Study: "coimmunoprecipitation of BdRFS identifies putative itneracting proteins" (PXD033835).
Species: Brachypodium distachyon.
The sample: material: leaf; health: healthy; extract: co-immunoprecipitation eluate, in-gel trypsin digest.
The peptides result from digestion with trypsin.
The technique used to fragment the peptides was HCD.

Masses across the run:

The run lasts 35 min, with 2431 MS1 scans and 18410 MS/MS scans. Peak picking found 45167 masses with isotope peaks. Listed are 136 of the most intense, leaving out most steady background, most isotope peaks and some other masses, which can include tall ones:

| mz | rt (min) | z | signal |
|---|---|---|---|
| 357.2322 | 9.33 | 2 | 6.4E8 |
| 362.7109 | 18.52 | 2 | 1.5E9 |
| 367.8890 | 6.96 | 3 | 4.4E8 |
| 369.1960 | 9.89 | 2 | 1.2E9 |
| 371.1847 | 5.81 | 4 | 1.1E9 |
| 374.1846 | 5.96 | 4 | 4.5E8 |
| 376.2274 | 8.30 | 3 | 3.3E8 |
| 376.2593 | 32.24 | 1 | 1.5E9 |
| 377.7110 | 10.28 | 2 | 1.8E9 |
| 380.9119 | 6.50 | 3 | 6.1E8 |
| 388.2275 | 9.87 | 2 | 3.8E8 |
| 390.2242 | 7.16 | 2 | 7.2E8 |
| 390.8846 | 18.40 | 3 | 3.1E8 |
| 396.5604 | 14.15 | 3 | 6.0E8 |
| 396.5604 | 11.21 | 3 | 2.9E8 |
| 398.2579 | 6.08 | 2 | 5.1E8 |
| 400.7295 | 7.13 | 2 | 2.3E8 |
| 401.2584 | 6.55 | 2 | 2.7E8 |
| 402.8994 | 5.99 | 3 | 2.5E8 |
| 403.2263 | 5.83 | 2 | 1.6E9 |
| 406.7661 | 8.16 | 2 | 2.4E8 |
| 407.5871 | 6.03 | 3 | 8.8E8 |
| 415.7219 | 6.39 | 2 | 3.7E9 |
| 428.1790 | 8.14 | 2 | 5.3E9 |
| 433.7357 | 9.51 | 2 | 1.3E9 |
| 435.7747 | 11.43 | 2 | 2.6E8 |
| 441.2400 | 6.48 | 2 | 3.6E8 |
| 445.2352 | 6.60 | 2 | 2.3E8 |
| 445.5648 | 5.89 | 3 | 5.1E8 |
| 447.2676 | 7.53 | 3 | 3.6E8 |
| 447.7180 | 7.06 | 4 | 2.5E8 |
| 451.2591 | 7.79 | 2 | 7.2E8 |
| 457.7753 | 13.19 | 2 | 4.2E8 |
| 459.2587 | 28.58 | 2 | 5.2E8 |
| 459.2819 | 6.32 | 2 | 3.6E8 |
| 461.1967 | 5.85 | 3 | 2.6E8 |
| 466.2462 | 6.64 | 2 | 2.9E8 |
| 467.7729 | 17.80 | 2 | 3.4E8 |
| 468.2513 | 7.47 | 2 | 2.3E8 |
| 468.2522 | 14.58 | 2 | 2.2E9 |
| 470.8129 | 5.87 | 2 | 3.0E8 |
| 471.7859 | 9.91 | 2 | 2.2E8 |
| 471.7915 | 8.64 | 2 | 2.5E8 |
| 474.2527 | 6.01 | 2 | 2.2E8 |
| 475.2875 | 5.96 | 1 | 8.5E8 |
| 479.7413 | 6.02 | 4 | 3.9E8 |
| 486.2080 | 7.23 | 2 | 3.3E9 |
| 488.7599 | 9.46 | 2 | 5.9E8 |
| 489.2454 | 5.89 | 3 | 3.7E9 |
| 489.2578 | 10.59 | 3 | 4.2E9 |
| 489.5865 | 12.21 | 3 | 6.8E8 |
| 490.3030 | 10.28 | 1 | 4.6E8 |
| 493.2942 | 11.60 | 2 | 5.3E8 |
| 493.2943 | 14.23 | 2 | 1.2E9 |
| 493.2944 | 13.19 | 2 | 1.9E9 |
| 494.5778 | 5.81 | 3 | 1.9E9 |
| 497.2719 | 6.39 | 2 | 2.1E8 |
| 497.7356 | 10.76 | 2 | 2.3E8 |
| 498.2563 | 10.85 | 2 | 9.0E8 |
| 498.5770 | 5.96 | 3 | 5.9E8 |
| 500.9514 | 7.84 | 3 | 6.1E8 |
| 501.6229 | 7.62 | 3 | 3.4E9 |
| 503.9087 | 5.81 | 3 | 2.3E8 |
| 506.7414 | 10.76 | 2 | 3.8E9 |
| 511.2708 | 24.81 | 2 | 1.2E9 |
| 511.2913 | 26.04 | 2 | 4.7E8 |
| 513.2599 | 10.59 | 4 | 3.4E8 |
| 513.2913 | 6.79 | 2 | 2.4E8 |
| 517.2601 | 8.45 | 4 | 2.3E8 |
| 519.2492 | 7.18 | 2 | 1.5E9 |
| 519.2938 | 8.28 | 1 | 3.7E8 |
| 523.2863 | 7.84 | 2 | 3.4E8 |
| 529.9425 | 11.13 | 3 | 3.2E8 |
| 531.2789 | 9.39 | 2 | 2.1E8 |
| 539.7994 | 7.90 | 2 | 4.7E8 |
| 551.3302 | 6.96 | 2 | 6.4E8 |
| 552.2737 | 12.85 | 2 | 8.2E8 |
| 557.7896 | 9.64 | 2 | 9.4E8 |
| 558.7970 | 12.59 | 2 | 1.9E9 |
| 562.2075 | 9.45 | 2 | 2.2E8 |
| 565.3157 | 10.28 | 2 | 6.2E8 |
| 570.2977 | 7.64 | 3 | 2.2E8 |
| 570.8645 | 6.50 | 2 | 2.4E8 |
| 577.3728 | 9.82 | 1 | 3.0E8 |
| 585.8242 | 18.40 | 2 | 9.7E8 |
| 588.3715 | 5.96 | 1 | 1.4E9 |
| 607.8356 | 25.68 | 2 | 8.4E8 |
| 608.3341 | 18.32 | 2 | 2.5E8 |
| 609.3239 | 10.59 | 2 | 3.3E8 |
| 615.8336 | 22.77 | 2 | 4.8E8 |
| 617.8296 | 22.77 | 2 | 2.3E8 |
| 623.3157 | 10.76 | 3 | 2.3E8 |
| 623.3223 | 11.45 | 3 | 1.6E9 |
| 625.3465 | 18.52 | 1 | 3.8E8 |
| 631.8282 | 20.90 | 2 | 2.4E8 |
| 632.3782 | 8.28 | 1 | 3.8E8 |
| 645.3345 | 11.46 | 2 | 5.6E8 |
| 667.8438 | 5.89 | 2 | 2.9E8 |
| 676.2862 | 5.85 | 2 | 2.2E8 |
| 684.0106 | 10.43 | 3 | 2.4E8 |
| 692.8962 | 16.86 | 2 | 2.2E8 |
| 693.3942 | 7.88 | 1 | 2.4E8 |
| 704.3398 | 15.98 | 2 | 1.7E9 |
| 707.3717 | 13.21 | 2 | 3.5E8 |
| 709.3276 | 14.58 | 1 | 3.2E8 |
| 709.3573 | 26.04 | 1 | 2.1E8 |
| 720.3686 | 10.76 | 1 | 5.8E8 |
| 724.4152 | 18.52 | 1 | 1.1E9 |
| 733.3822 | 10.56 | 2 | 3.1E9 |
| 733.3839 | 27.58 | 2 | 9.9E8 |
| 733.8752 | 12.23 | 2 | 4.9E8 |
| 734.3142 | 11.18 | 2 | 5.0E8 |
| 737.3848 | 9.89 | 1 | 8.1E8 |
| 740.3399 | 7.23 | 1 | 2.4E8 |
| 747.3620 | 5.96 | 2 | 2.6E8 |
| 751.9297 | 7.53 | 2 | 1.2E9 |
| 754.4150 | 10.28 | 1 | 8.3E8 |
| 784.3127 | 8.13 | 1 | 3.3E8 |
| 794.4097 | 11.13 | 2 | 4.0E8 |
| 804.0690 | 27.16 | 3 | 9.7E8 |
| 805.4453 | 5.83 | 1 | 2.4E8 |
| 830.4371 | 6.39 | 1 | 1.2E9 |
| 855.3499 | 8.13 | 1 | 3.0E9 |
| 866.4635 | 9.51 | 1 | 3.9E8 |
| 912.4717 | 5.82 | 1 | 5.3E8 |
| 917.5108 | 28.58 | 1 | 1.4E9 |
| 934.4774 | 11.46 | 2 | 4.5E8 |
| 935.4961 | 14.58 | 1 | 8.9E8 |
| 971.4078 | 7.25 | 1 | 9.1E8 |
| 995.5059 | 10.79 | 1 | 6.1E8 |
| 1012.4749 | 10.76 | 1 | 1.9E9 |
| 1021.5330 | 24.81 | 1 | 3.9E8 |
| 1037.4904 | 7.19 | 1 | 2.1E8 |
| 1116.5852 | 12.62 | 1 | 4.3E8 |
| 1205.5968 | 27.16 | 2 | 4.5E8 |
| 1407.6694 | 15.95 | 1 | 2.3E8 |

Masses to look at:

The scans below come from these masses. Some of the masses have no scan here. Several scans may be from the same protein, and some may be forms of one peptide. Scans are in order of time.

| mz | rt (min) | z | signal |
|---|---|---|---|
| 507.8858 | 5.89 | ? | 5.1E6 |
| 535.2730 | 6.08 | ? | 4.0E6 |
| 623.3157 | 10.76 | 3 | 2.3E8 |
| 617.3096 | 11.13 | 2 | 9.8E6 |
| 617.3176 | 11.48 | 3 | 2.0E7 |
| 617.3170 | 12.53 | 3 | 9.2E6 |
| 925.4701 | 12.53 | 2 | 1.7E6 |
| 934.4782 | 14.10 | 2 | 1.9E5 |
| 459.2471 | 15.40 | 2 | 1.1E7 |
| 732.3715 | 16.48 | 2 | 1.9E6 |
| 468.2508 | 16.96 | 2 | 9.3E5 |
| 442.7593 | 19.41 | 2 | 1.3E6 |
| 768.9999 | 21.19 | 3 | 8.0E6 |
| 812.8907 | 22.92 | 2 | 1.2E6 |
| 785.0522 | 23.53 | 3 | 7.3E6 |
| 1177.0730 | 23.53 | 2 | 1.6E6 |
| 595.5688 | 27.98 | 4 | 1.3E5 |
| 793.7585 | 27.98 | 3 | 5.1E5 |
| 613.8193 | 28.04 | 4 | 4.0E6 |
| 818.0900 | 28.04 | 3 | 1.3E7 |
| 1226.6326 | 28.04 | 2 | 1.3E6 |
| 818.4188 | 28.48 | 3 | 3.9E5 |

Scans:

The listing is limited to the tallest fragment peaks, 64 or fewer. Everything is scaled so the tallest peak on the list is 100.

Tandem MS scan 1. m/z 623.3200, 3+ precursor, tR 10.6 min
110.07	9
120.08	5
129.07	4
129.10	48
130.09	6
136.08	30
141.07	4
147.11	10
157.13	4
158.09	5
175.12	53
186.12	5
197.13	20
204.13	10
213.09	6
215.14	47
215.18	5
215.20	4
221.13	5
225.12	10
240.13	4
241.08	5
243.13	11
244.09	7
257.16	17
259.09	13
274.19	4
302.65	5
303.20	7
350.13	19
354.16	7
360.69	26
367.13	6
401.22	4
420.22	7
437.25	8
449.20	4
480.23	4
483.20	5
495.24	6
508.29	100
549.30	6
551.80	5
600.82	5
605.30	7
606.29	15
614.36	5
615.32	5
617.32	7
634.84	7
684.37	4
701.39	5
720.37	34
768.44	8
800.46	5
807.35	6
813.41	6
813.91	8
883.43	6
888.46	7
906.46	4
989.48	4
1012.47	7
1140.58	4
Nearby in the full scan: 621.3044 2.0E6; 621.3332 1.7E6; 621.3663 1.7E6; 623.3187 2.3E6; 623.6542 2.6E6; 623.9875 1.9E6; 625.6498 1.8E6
Top hit: ELEEVKKEYPDAYVR - 99%
Protein: Ribulose bisphosphate carboxylase small subunit, chloroplastic (LOC100840557, I1IIT7)
Peak identities: 136.08 (imm(Y)); 158.09 (y1-NH3); 175.12 (y1); 213.09 (int. PD); 215.14 (a2); 225.12 (b2-H2O); 241.08 (int. EE-H2O); 243.13 (b2); 257.16 (y2-NH3); 259.09 (int. EE); 274.19 (y2); 350.13 (int. DAY); 354.16 (b3-H2O); 360.69 (y6++); 420.22 (y3-NH3); 437.25 (y3); 449.20 (int. DAYV); 483.20 (b4-H2O); 508.29 (y4); 549.30 (int. KKEY); 605.30 (y5-H2O); 606.29 (y5-NH3); 617.32 (prec-H2O+++); 634.84 (y10++); 684.37 (y11++); 720.37 (y6); 813.41 (y13++); 813.91 (y13++ isotope); 883.43 (y7); 1012.47 (y8); 1140.58 (y9)

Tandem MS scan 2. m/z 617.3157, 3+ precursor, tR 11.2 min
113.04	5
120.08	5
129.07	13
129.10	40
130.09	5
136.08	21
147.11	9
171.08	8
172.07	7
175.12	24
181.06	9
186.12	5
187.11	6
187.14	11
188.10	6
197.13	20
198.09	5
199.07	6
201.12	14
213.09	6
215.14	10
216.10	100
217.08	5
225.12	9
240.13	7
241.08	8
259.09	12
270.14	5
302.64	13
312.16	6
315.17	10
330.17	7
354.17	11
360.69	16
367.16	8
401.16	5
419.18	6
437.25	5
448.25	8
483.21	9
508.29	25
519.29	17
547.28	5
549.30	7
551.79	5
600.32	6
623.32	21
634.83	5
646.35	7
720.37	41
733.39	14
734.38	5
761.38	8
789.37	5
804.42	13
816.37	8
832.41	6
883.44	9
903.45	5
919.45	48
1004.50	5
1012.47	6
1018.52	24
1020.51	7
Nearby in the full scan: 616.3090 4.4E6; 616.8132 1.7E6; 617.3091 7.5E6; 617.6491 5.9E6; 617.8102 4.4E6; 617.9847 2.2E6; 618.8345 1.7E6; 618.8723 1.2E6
Top hit: ELE[Dehydrated]EVKKEYPDAYVR - 40% / ELEE[Dehydrated]VKKEYPDAYVR - 40% / E[Dehydrated]LEEVKKEYPDAYVR - 5%
The peaks do not settle the modification site.
Protein: Ribulose bisphosphate carboxylase small subunit, chloroplastic (LOC100840557, I1IIT7)
Peak identities for the leading candidate: 136.08 (imm(Y)); 175.12 (y1); 215.14 (a2); 225.12 (b2-H2O); 354.17 (b3); 360.69 (y6++); 437.25 (y3); 483.21 (b4); 508.29 (y4); 549.30 (int. KKEY); 623.32 (y5); 634.83 (y10++); 720.37 (y6); 883.44 (y7); 1012.47 (y8)

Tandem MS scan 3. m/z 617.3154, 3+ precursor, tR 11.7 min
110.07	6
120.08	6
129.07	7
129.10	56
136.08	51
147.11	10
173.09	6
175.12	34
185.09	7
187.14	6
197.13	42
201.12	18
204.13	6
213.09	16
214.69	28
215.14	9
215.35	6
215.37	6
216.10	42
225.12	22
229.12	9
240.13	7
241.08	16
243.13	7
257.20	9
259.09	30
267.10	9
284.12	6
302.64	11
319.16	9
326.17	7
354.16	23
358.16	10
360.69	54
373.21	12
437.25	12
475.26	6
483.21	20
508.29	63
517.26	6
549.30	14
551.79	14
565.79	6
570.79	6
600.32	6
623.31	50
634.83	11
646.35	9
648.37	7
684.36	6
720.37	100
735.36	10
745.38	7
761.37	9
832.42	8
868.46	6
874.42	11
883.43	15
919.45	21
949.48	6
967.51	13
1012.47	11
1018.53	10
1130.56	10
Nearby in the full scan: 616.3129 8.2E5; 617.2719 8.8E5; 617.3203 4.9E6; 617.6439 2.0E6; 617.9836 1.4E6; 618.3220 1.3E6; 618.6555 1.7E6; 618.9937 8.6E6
Top hit: ELEE[Dehydrated]VKKEYPDAYVR - 45% / ELE[Dehydrated]EVKKEYPDAYVR - 40%
The peaks do not settle the modification site.
Protein: Ribulose bisphosphate carboxylase small subunit, chloroplastic (LOC100840557, I1IIT7)
Peak identities for the leading candidate: 136.08 (imm(Y)); 175.12 (y1); 185.09 (int. PD-CO); 213.09 (int. PD); 215.14 (a2); 225.12 (b2-H2O); 241.08 (int. EE[Dehydrated]); 243.13 (b2); 257.20 (int. KK); 284.12 (int. PDA); 354.16 (b3-H2O); 360.69 (y6++); 437.25 (y3); 475.26 (b8-H2O++); 483.21 (b4); 508.29 (y4); 549.30 (int. KKEY); 565.79 (b9++); 570.79 (y9++); 623.31 (y5); 634.83 (y10++); 684.36 (y11++); 720.37 (y6); 883.43 (y7); 967.51 (b8); 1012.47 (y8); 1130.56 (b9)

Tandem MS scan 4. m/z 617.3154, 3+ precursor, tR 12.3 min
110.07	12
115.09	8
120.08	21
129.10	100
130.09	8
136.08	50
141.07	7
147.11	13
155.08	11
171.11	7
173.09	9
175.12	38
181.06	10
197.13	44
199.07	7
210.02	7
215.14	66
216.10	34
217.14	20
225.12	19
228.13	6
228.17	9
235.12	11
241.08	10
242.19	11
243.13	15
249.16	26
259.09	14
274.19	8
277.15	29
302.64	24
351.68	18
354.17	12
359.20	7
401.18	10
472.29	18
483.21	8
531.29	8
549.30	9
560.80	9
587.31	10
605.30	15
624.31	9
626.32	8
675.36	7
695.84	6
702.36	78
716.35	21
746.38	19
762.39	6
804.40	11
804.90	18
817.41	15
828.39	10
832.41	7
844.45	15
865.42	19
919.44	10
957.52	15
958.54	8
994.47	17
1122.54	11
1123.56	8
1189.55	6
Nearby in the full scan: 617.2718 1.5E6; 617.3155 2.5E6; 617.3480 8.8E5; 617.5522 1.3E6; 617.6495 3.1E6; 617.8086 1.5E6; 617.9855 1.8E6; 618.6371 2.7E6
Compared with scan 1, the neutral mass is about 18.01 Da lighter. Shared peaks include that scan's b2, y1 and y2. Shifted by that mass, divided by the ion's charge: that scan's y6 to 702.36, y6++ to 351.68, y7 to 865.42, y8 to 994.47, y9 to 1122.54.
Top hit: ELEEVKKEYPD[Dehydrated]AYVR - 75%
Protein: Ribulose bisphosphate carboxylase small subunit, chloroplastic (LOC100840557, I1IIT7), if the peptide is right
Peak identities: 136.08 (imm(Y)); 175.12 (y1); 215.14 (a2); 225.12 (b2-H2O); 243.13 (b2); 274.19 (y2); 351.68 (y6++); 354.17 (b3-H2O); 483.21 (b4-H2O); 549.30 (int. KKEY); 605.30 (y5); 675.36 (y11++); 702.36 (y6); 804.40 (y13++); 804.90 (y13++ isotope); 865.42 (y7); 994.47 (y8); 1122.54 (y9)

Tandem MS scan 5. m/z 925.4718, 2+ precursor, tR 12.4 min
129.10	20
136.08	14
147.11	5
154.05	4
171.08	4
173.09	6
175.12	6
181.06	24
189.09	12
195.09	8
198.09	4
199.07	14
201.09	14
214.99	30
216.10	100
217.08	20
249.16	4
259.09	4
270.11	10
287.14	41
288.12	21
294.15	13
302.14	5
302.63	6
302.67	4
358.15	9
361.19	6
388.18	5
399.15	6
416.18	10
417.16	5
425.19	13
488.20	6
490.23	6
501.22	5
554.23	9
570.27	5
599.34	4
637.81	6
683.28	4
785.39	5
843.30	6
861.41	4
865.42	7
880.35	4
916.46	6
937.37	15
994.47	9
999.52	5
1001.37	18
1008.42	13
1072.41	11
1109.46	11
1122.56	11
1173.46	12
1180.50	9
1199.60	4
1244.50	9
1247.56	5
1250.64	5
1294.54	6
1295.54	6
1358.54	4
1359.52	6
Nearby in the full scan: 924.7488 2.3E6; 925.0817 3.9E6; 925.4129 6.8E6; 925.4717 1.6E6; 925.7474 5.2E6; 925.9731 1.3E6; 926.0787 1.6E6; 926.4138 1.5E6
Top hit: ELEEVKKEYPD[Dehydrated]AYVR - 35%
Protein: Ribulose bisphosphate carboxylase small subunit, chloroplastic (LOC100840557, I1IIT7), if the peptide is right
Peak identities: 136.08 (imm(Y)); 175.12 (y1); 501.22 (b4); 865.42 (y7); 916.46 (prec-H2O++); 994.47 (y8); 1122.56 (y9)

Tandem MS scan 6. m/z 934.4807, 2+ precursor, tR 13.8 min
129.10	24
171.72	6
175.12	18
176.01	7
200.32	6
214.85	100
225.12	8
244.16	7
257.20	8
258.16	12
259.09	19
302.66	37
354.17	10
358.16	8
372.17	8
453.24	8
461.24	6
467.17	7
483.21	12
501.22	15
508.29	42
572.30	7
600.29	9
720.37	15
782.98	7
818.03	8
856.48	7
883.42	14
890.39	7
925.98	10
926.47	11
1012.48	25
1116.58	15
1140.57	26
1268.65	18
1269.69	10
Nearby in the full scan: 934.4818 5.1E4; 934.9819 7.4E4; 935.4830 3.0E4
The same neutral mass as scan 1, in a different charge state, but 3 min later. Recurring here: that scan's y1, y4, y6, y7, y8 and y9.
Top hit: ELEEVKKEYPDAYVR - 99%
Protein: Ribulose bisphosphate carboxylase small subunit, chloroplastic (LOC100840557, I1IIT7)
Peak identities: 175.12 (y1); 225.12 (b2-H2O); 257.20 (int. KK); 259.09 (int. EE); 354.17 (b3-H2O); 358.16 (int. EEV); 372.17 (b3); 483.21 (b4-H2O); 501.22 (b4); 508.29 (y4); 572.30 (a5); 600.29 (b5); 720.37 (y6); 856.48 (b7); 883.42 (y7); 925.98 (prec-NH3++); 1012.48 (y8); 1140.57 (y9); 1268.65 (y10)

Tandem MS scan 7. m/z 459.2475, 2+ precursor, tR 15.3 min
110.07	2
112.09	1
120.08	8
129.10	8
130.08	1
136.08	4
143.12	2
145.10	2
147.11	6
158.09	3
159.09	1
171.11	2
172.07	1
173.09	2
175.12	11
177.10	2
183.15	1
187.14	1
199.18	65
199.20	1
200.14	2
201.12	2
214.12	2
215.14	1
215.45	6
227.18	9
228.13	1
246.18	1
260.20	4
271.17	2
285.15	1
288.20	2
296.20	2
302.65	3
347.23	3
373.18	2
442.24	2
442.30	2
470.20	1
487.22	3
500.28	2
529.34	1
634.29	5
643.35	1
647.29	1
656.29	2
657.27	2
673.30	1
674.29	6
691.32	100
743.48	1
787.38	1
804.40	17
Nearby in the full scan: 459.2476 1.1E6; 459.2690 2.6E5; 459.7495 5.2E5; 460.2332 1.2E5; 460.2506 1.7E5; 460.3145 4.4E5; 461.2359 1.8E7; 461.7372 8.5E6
Top hit: IIGFD[Dehydrated]NTR - 85%
Protein: Ribulose bisphosphate carboxylase small subunit, chloroplastic (LOC100840557, I1IIT7)
Peak identities: 112.09 (imm(R-NH3)); 120.08 (imm(F)); 143.12 (int. IG-CO); 158.09 (y1-NH3); 171.11 (int. IG); 175.12 (y1); 199.18 (a2); 227.18 (b2); 373.18 (y3-NH3); 470.20 (y4-NH3); 487.22 (y4); 634.29 (y5); 673.30 (y6-H2O); 674.29 (y6-NH3); 691.32 (y6); 787.38 (y7-NH3); 804.40 (y7)

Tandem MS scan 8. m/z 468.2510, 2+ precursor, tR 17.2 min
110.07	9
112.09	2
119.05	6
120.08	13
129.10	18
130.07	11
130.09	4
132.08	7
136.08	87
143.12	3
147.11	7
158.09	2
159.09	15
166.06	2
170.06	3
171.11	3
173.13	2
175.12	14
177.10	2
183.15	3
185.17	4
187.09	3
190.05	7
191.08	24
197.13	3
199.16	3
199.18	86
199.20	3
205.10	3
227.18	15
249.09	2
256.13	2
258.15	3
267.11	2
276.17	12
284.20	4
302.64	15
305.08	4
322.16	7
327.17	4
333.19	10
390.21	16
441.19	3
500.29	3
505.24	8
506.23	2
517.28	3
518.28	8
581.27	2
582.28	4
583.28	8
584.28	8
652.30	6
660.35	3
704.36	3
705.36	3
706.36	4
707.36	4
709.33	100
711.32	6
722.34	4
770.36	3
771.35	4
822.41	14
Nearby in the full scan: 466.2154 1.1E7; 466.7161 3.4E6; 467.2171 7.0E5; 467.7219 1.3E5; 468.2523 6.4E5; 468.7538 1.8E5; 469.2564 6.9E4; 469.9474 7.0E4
Against scan 7, the neutral mass is about 18.01 Da heavier. Recurring here: that scan's b2 and y1. Shifted by that mass: that scan's y4 to 505.24, y5 to 652.30, y6 to 709.33, y7 to 822.41.
Top hit: IIGFDNTR - 99%
Protein: Ribulose bisphosphate carboxylase small subunit, chloroplastic (LOC100840557, I1IIT7)
Peak identities: 112.09 (imm(R-NH3)); 120.08 (imm(F)); 143.12 (int. IG-CO); 158.09 (y1-NH3); 171.11 (int. IG); 175.12 (y1); 177.10 (int. GF-CO); 199.18 (a2); 205.10 (int. GF); 227.18 (b2); 258.15 (y2-H2O); 276.17 (y2); 284.20 (b3); 390.21 (y3); 505.24 (y4); 652.30 (y5); 709.33 (y6); 822.41 (y7)

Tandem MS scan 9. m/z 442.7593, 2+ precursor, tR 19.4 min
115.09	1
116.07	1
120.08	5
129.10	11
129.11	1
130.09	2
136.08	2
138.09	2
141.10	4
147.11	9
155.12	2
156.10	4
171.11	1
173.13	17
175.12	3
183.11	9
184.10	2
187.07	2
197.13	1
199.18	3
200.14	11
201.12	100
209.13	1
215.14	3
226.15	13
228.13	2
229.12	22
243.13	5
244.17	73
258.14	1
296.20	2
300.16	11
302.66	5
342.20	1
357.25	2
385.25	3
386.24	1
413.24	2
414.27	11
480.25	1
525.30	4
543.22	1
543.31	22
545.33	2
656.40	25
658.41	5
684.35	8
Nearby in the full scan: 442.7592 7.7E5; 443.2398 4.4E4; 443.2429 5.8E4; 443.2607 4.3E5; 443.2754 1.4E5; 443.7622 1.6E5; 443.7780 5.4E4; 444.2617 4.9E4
Top hit: DLIEGLPK - 99%
Protein: Ribosomal protein L7/L12 C-terminal domain-containing protein (LOC100846704, I1HQ35)
Peak identities: 129.10 (y1-H2O); 130.09 (y1-NH3); 147.11 (y1); 171.11 (int. GL); 187.07 (int. EG); 201.12 (a2); 215.14 (int. IE-CO); 226.15 (y2-H2O); 229.12 (b2); 243.13 (int. IE); 244.17 (y2); 300.16 (int. IEG); 342.20 (b3); 357.25 (y3); 385.25 (y7++); 413.24 (int. LIEG); 414.27 (y4); 525.30 (y5-H2O); 543.31 (y5); 656.40 (y6)

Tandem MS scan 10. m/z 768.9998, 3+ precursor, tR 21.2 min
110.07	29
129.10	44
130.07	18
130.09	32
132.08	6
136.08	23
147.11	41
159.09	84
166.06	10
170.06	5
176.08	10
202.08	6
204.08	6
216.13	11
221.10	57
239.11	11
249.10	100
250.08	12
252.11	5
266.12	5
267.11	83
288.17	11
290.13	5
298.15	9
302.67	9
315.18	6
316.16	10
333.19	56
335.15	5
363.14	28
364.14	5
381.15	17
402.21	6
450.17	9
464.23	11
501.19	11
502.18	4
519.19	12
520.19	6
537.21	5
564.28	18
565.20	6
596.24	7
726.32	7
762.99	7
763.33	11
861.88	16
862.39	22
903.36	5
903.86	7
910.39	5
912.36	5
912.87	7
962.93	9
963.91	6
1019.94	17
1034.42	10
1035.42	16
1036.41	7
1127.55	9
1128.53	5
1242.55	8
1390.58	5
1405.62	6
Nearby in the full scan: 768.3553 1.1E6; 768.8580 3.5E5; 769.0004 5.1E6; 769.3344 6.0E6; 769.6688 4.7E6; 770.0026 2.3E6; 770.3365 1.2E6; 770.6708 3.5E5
Top hit: EHNSS[Formyl]PGYYDGRYWTMWK - 80% / EHNS[Formyl]SPGYYDGRYWTMWK - 10%
The peaks do not settle the modification site.
Protein: Ribulose bisphosphate carboxylase small subunit, chloroplastic (LOC100840557, I1IIT7)
Peak identities for the leading candidate: 110.07 (imm(H)); 129.10 (y1-H2O); 130.09 (y1-NH3); 136.08 (imm(Y)); 147.11 (y1); 159.09 (imm(W)); 202.08 (int. NS); 239.11 (a2); 249.10 (b2-H2O); 267.11 (b2); 315.18 (y2-H2O); 316.16 (y2-NH3); 333.19 (y2); 363.14 (b3-H2O); 381.15 (b3); 450.17 (b4-H2O); 464.23 (y3); 564.28 (y8++); 565.20 (b5-H2O); 596.24 (int. PGYYD); 762.99 (prec-H2O+++); 763.33 (prec-NH3+++); 861.88 (y13++); 862.39 (y13++ isotope); 912.87 (b15-NH3++); 962.93 (y15++); 1019.94 (y16++); 1127.55 (y8); 1405.62 (y10)

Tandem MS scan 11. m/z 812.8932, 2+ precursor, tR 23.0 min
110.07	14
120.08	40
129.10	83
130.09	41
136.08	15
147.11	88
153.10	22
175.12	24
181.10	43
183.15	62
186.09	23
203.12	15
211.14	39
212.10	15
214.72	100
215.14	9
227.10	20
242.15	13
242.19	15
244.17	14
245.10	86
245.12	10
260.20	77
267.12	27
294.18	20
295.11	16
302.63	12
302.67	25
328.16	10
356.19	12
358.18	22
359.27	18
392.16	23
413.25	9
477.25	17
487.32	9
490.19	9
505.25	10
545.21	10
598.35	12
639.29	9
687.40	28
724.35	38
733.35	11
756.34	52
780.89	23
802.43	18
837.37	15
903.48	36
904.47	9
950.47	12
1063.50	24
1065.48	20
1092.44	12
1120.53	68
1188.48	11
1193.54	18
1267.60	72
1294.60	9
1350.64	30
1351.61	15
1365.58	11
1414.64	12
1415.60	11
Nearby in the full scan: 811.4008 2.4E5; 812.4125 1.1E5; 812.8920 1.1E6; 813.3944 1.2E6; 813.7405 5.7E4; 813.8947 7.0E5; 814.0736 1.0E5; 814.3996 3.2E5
Top hit: LPM[Oxidation]FGC[Carbamidomethyl]TDAT[Formyl]QVLK - 90%
Protein: Ribulose bisphosphate carboxylase small subunit, chloroplastic (LOC100840557, I1IIT7)
Peak identities: 120.08 (imm(F)); 129.10 (y1-H2O); 130.09 (y1-NH3); 147.11 (y1); 183.15 (a2); 211.14 (b2); 242.19 (y2-H2O); 245.10 (int. PM[Oxidation]); 260.20 (y2); 267.12 (int. M[Oxidation]F-CO); 294.18 (b3-CH4SO); 295.11 (int. M[Oxidation]F); 358.18 (b3); 359.27 (y3); 392.16 (int. PM[Oxidation]F); 477.25 (a4); 487.32 (y4); 505.25 (b4); 598.35 (y5-H2O); 687.40 (y6); 724.35 (y13-CH4SO++); 756.34 (y13++); 780.89 (prec-CH4SO++); 802.43 (y7); 903.48 (y8); 1063.50 (y9); 1120.53 (y10); 1267.60 (y11); 1350.64 (y12-CH4SO); 1365.58 (b12); 1414.64 (y12)

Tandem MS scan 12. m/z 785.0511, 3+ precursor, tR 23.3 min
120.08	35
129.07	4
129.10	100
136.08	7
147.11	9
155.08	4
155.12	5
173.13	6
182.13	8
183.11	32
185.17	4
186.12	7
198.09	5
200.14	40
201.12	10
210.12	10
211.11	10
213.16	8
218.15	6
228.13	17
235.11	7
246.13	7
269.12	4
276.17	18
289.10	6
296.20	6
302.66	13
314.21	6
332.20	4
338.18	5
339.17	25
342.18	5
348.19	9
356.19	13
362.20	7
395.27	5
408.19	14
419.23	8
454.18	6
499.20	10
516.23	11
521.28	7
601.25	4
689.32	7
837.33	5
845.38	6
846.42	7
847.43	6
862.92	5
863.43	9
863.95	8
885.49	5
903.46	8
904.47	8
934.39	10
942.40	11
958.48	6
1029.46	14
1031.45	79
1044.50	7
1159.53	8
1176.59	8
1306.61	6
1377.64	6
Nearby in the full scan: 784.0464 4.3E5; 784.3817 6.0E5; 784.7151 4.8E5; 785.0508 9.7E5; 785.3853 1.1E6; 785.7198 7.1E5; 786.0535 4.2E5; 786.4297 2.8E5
Top hit: QVQC[Carbamidomethyl]ISFIAFKPPGC[Carbamidomethyl]EESGKA - 99%
Protein: Ribulose bisphosphate carboxylase small subunit, chloroplastic (LOC100840557, I1IIT7)
Peak identities: 120.08 (imm(F)); 155.08 (int. PG); 186.12 (int. GK); 200.14 (a2); 201.12 (y2-NH3); 210.12 (b2-H2O); 211.11 (b2-NH3); 218.15 (y2); 228.13 (b2); 235.11 (int. SF); 246.13 (y5++); 276.17 (int. FK); 289.10 (int. QC[Carbamidomethyl]); 332.20 (int. FIA); 338.18 (b3-H2O); 339.17 (b3-NH3); 348.19 (int. ISF); 356.19 (b3); 362.20 (y4); 419.23 (int. SFIA); 499.20 (b4-NH3); 516.23 (b4); 689.32 (y13++); 837.33 (y8); 862.92 (y16++); 863.43 (y16++ isotope); 934.39 (y9); 958.48 (b8-H2O); 1031.45 (y10); 1159.53 (y11); 1176.59 (b10-H2O); 1306.61 (y12); 1377.64 (y13)

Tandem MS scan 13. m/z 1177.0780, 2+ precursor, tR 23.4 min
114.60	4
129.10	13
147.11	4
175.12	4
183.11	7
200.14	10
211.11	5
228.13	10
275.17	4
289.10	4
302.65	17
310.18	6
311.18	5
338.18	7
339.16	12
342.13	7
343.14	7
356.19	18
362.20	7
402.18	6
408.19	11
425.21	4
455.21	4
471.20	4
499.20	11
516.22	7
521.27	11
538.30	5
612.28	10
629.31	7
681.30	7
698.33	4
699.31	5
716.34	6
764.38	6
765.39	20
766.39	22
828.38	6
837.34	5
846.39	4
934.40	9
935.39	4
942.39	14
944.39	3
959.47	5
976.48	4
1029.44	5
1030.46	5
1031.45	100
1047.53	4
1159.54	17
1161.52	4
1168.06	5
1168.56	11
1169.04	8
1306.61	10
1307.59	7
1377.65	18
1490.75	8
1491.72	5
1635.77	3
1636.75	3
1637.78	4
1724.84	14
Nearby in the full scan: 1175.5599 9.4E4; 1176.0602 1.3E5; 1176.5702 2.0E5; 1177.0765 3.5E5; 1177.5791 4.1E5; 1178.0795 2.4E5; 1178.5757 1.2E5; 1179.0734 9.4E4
The same neutral mass as scan 12, in a different charge state and at about the same time. Recurring here: scan 12's b4, y4, y8, y9, y10, y11, y12 and y13.
Top hit: QVQC[Carbamidomethyl]ISFIAFKPPGC[Carbamidomethyl]EESGKA - 99%
Protein: Ribulose bisphosphate carboxylase small subunit, chloroplastic (LOC100840557, I1IIT7)
Peak identities: 200.14 (a2); 211.11 (b2-NH3); 228.13 (b2); 275.17 (y3); 289.10 (int. QC[Carbamidomethyl]); 338.18 (b3-H2O); 339.16 (b3-NH3); 356.19 (b3); 362.20 (y4); 402.18 (int. QC[Carbamidomethyl]I); 499.20 (b4-NH3); 516.22 (b4); 612.28 (b5-NH3); 629.31 (b5); 698.33 (b6-H2O); 699.31 (b6-NH3); 716.34 (b6); 837.34 (y8); 846.39 (b7-NH3); 934.40 (y9); 959.47 (b8-NH3); 976.48 (b8); 1031.45 (y10); 1047.53 (b9); 1159.54 (y11); 1168.06 (prec-H2O++); 1168.56 (prec-NH3++); 1306.61 (y12); 1377.65 (y13); 1490.75 (y14); 1637.78 (y15); 1724.84 (y16)

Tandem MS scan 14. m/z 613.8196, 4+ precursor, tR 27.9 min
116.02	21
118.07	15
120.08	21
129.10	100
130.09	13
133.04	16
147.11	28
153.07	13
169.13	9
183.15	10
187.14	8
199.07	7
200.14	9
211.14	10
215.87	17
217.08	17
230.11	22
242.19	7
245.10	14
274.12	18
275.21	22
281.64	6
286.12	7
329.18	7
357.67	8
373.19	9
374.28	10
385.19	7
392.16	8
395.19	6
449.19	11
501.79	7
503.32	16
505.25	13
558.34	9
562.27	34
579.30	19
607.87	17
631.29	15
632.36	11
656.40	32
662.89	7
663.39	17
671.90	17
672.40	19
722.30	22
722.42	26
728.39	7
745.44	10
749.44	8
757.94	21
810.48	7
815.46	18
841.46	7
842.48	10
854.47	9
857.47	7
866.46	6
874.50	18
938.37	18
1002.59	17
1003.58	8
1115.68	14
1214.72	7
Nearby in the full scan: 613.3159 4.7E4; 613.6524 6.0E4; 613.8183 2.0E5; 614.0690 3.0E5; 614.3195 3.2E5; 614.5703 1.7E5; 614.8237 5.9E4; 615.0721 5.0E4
Compared with scan 11, the neutral mass is about 827.48 Da heavier. The peaks in common include that scan's b2, b4 and y1.
Top hit: LPM[Oxidation]FGC[Carbamidomethyl]TDATQVLKELEEVKK - 99%
Protein: Ribulose bisphosphate carboxylase small subunit, chloroplastic (LOC100840557, I1IIT7)
Peak identities: 120.08 (imm(F)); 129.10 (y1-H2O); 130.09 (y1-NH3); 133.04 (imm(C(cam))); 147.11 (y1); 183.15 (a2); 199.07 (int. TD-H2O); 211.14 (b2); 217.08 (int. TD); 230.11 (int. TQ); 242.19 (int. LK); 245.10 (int. PM[Oxidation]); 275.21 (y2); 329.18 (int. TQV); 374.28 (y3); 392.16 (int. PM[Oxidation]F); 449.19 (int. PM[Oxidation]FG); 501.79 (y8++); 503.32 (y4); 505.25 (b4); 558.34 (y9++); 562.27 (b5); 607.87 (y10++); 632.36 (y5); 662.89 (y11-H2O++); 663.39 (y11-NH3++); 671.90 (y11++); 672.40 (y11++ isotope); 722.30 (b6); 722.42 (y12++); 745.44 (y6); 749.44 (y13-NH3++); 757.94 (y13++); 815.46 (y14++); 857.47 (y7-NH3); 874.50 (y7); 938.37 (b8); 1002.59 (y8); 1115.68 (y9); 1214.72 (y10)

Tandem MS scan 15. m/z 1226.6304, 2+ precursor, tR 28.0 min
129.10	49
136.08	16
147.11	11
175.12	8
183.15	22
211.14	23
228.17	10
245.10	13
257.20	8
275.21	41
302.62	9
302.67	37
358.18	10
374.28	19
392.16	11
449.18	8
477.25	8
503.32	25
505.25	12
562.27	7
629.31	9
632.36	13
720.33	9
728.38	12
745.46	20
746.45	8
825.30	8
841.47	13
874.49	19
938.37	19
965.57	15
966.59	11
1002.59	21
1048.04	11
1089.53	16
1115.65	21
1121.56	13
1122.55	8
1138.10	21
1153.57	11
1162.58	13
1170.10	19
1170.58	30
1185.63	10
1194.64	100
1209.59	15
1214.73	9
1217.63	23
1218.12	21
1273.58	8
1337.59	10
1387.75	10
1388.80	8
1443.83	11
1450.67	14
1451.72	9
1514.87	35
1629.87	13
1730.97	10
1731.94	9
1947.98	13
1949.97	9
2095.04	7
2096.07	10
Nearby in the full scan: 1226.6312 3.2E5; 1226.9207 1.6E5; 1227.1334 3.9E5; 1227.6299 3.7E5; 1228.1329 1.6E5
Same neutral mass as scan 14, at another charge and at about the same time. Recurring here: scan 14's y2, y3, y4, y5, y7, y8, y9 and y10.
Top hit: LPM[Oxidation]FGC[Carbamidomethyl]TDATQVLKELEEVKK - 99%
Protein: Ribulose bisphosphate carboxylase small subunit, chloroplastic (LOC100840557, I1IIT7)
Peak identities: 129.10 (y1-H2O); 147.11 (y1); 183.15 (a2); 211.14 (b2); 228.17 (int. VK); 245.10 (int. PM[Oxidation]); 257.20 (y2-H2O); 275.21 (y2); 358.18 (b3); 374.28 (y3); 392.16 (int. PM[Oxidation]F); 449.18 (int. PM[Oxidation]FG); 477.25 (a4); 503.32 (y4); 505.25 (b4); 562.27 (b5); 632.36 (y5); 745.46 (y6); 874.49 (y7); 938.37 (b8); 1002.59 (y8); 1048.04 (y18++); 1089.53 (b19++); 1115.65 (y9); 1121.56 (y19++); 1153.57 (b20++); 1170.10 (y20++); 1214.73 (y10); 1217.63 (prec-H2O++); 1218.12 (prec-NH3++); 1273.58 (b12-CH4SO); 1337.59 (b12); 1443.83 (y12); 1450.67 (b13); 1514.87 (y13); 1629.87 (y14); 1730.97 (y15); 1947.98 (y17); 1949.97 (b17); 2095.04 (y18)

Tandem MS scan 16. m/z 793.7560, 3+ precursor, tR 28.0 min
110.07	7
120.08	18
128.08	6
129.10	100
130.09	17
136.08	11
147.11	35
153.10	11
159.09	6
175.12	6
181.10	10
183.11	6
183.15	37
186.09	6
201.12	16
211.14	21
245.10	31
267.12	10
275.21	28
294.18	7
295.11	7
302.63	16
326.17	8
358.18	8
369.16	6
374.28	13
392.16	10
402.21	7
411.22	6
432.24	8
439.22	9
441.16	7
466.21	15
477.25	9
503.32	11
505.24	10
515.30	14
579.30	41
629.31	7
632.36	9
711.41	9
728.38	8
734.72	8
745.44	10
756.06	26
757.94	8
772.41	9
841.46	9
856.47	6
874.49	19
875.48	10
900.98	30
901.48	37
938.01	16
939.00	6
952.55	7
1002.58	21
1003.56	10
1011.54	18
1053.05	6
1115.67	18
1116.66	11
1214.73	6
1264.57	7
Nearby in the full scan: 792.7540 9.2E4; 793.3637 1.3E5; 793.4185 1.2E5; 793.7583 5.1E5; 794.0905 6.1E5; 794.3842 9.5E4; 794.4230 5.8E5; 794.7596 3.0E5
Against scan 15, this peptide measures about 73.00 Da lighter. Recurring here: scan 15's y3, y4, y5, y6, y7, y8, y9 and y10. Shifted by that mass: scan 15's b12 to 1264.57.
Top hit: LPMFGCTDATQVLKELEEVKK - 90%
Protein: Ribulose bisphosphate carboxylase small subunit, chloroplastic (LOC100840557, I1IIT7)
Peak identities: 120.08 (imm(F)); 129.10 (y1-H2O); 130.09 (y1-NH3); 147.11 (y1); 183.15 (a2); 211.14 (b2); 275.21 (y2); 374.28 (y3); 503.32 (y4); 632.36 (y5); 745.44 (y6); 757.94 (y13++); 856.47 (y7-H2O); 874.49 (y7); 1002.58 (y8); 1115.67 (y9); 1214.73 (y10); 1264.57 (b12)

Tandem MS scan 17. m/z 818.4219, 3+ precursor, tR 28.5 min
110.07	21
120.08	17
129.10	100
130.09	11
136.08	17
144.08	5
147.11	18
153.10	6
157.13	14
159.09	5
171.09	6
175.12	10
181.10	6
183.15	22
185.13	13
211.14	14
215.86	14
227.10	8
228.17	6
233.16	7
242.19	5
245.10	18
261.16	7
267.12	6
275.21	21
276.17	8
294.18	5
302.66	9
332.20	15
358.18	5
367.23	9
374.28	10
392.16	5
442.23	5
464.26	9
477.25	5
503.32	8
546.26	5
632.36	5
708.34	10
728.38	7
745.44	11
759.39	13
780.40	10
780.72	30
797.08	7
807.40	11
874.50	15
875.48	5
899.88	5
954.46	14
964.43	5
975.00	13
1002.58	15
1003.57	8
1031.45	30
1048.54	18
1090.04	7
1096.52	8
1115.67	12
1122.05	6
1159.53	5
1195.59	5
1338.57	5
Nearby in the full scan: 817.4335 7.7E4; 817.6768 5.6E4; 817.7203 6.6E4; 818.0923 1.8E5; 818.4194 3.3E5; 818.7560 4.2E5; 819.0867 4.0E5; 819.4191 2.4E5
Compared with scan 14, this peptide measures about 0.99 Da heavier. Shared peaks include that scan's y2, y3, y4, y5, y6, y7, y8 and y9.
Top hit: LPM[Oxidation]FGC[Carbamidomethyl]TDATQ[Deamidated]VLKELEEVKK - 85%
Protein: Ribulose bisphosphate carboxylase small subunit, chloroplastic (LOC100840557, I1IIT7)
Peak identities: 120.08 (imm(F)); 129.10 (y1-H2O); 130.09 (y1-NH3); 147.11 (y1); 183.15 (a2); 211.14 (b2); 275.21 (y2); 294.18 (b3-CH4SO); 358.18 (b3); 374.28 (y3); 392.16 (int. PM[Oxidation]F); 503.32 (y4); 632.36 (y5); 745.44 (y6); 780.72 (y20+++); 797.08 (prec-CH4SO+++); 874.50 (y7); 975.00 (y17++); 1002.58 (y8); 1048.54 (y18++); 1090.04 (y19-CH4SO++); 1115.67 (y9); 1122.05 (y19++); 1338.57 (b12)

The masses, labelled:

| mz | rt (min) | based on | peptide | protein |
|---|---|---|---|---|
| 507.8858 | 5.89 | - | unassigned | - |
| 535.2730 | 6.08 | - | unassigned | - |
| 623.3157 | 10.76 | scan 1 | ELEEVKKEYPDAYVR | Ribulose bisphosphate carboxylase small subunit, chloroplastic (I1IIT7) |
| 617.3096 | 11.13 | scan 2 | ELE[Dehydrated]EVKKEYPDAYVR (site uncertain) | Ribulose bisphosphate carboxylase small subunit, chloroplastic (I1IIT7) |
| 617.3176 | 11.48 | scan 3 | ELEE[Dehydrated]VKKEYPDAYVR (site uncertain) | Ribulose bisphosphate carboxylase small subunit, chloroplastic (I1IIT7) |
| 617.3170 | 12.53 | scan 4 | ELEEVKKEYPD[Dehydrated]AYVR (uncertain) | Ribulose bisphosphate carboxylase small subunit, chloroplastic (I1IIT7), if the peptide is right |
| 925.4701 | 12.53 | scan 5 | ELEEVKKEYPD[Dehydrated]AYVR (only a guess) | Ribulose bisphosphate carboxylase small subunit, chloroplastic (I1IIT7), if the peptide is right |
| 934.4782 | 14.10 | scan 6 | ELEEVKKEYPDAYVR | Ribulose bisphosphate carboxylase small subunit, chloroplastic (I1IIT7) |
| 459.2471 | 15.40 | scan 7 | IIGFD[Dehydrated]NTR | Ribulose bisphosphate carboxylase small subunit, chloroplastic (I1IIT7) |
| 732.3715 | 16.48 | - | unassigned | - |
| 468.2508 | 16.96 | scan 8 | IIGFDNTR | Ribulose bisphosphate carboxylase small subunit, chloroplastic (I1IIT7) |
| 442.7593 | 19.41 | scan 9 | DLIEGLPK | Ribosomal protein L7/L12 C-terminal domain-containing protein (I1HQ35) |
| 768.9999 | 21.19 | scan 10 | EHNSS[Formyl]PGYYDGRYWTMWK (site uncertain) | Ribulose bisphosphate carboxylase small subunit, chloroplastic (I1IIT7) |
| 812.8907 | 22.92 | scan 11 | LPM[Oxidation]FGC[Carbamidomethyl]TDAT[Formyl]QVLK | Ribulose bisphosphate carboxylase small subunit, chloroplastic (I1IIT7) |
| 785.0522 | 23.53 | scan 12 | QVQC[Carbamidomethyl]ISFIAFKPPGC[Carbamidomethyl]EESGKA | Ribulose bisphosphate carboxylase small subunit, chloroplastic (I1IIT7) |
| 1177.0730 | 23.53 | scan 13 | QVQC[Carbamidomethyl]ISFIAFKPPGC[Carbamidomethyl]EESGKA | Ribulose bisphosphate carboxylase small subunit, chloroplastic (I1IIT7) |
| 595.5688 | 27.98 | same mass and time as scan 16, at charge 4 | LPMFGCTDATQVLKELEEVKK | Ribulose bisphosphate carboxylase small subunit, chloroplastic (I1IIT7) |
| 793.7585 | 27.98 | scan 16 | LPMFGCTDATQVLKELEEVKK | Ribulose bisphosphate carboxylase small subunit, chloroplastic (I1IIT7) |
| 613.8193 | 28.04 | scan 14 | LPM[Oxidation]FGC[Carbamidomethyl]TDATQVLKELEEVKK | Ribulose bisphosphate carboxylase small subunit, chloroplastic (I1IIT7) |
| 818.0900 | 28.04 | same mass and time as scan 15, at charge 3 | LPM[Oxidation]FGC[Carbamidomethyl]TDATQVLKELEEVKK | Ribulose bisphosphate carboxylase small subunit, chloroplastic (I1IIT7) |
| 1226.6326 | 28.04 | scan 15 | LPM[Oxidation]FGC[Carbamidomethyl]TDATQVLKELEEVKK | Ribulose bisphosphate carboxylase small subunit, chloroplastic (I1IIT7) |
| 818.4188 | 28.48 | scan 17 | LPM[Oxidation]FGC[Carbamidomethyl]TDATQ[Deamidated]VLKELEEVKK | Ribulose bisphosphate carboxylase small subunit, chloroplastic (I1IIT7) |

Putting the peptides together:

- Scans 1, 2, 3, 6, 7, 8, 10, 11, 12, 13, 14, 15, 16 and 17: 6 peptides of Ribulose bisphosphate carboxylase small subunit, chloroplastic (LOC100840557, I1IIT7). These scans cover residues 100-175 of its 175 residues. Scans 4 and 5 may belong here too.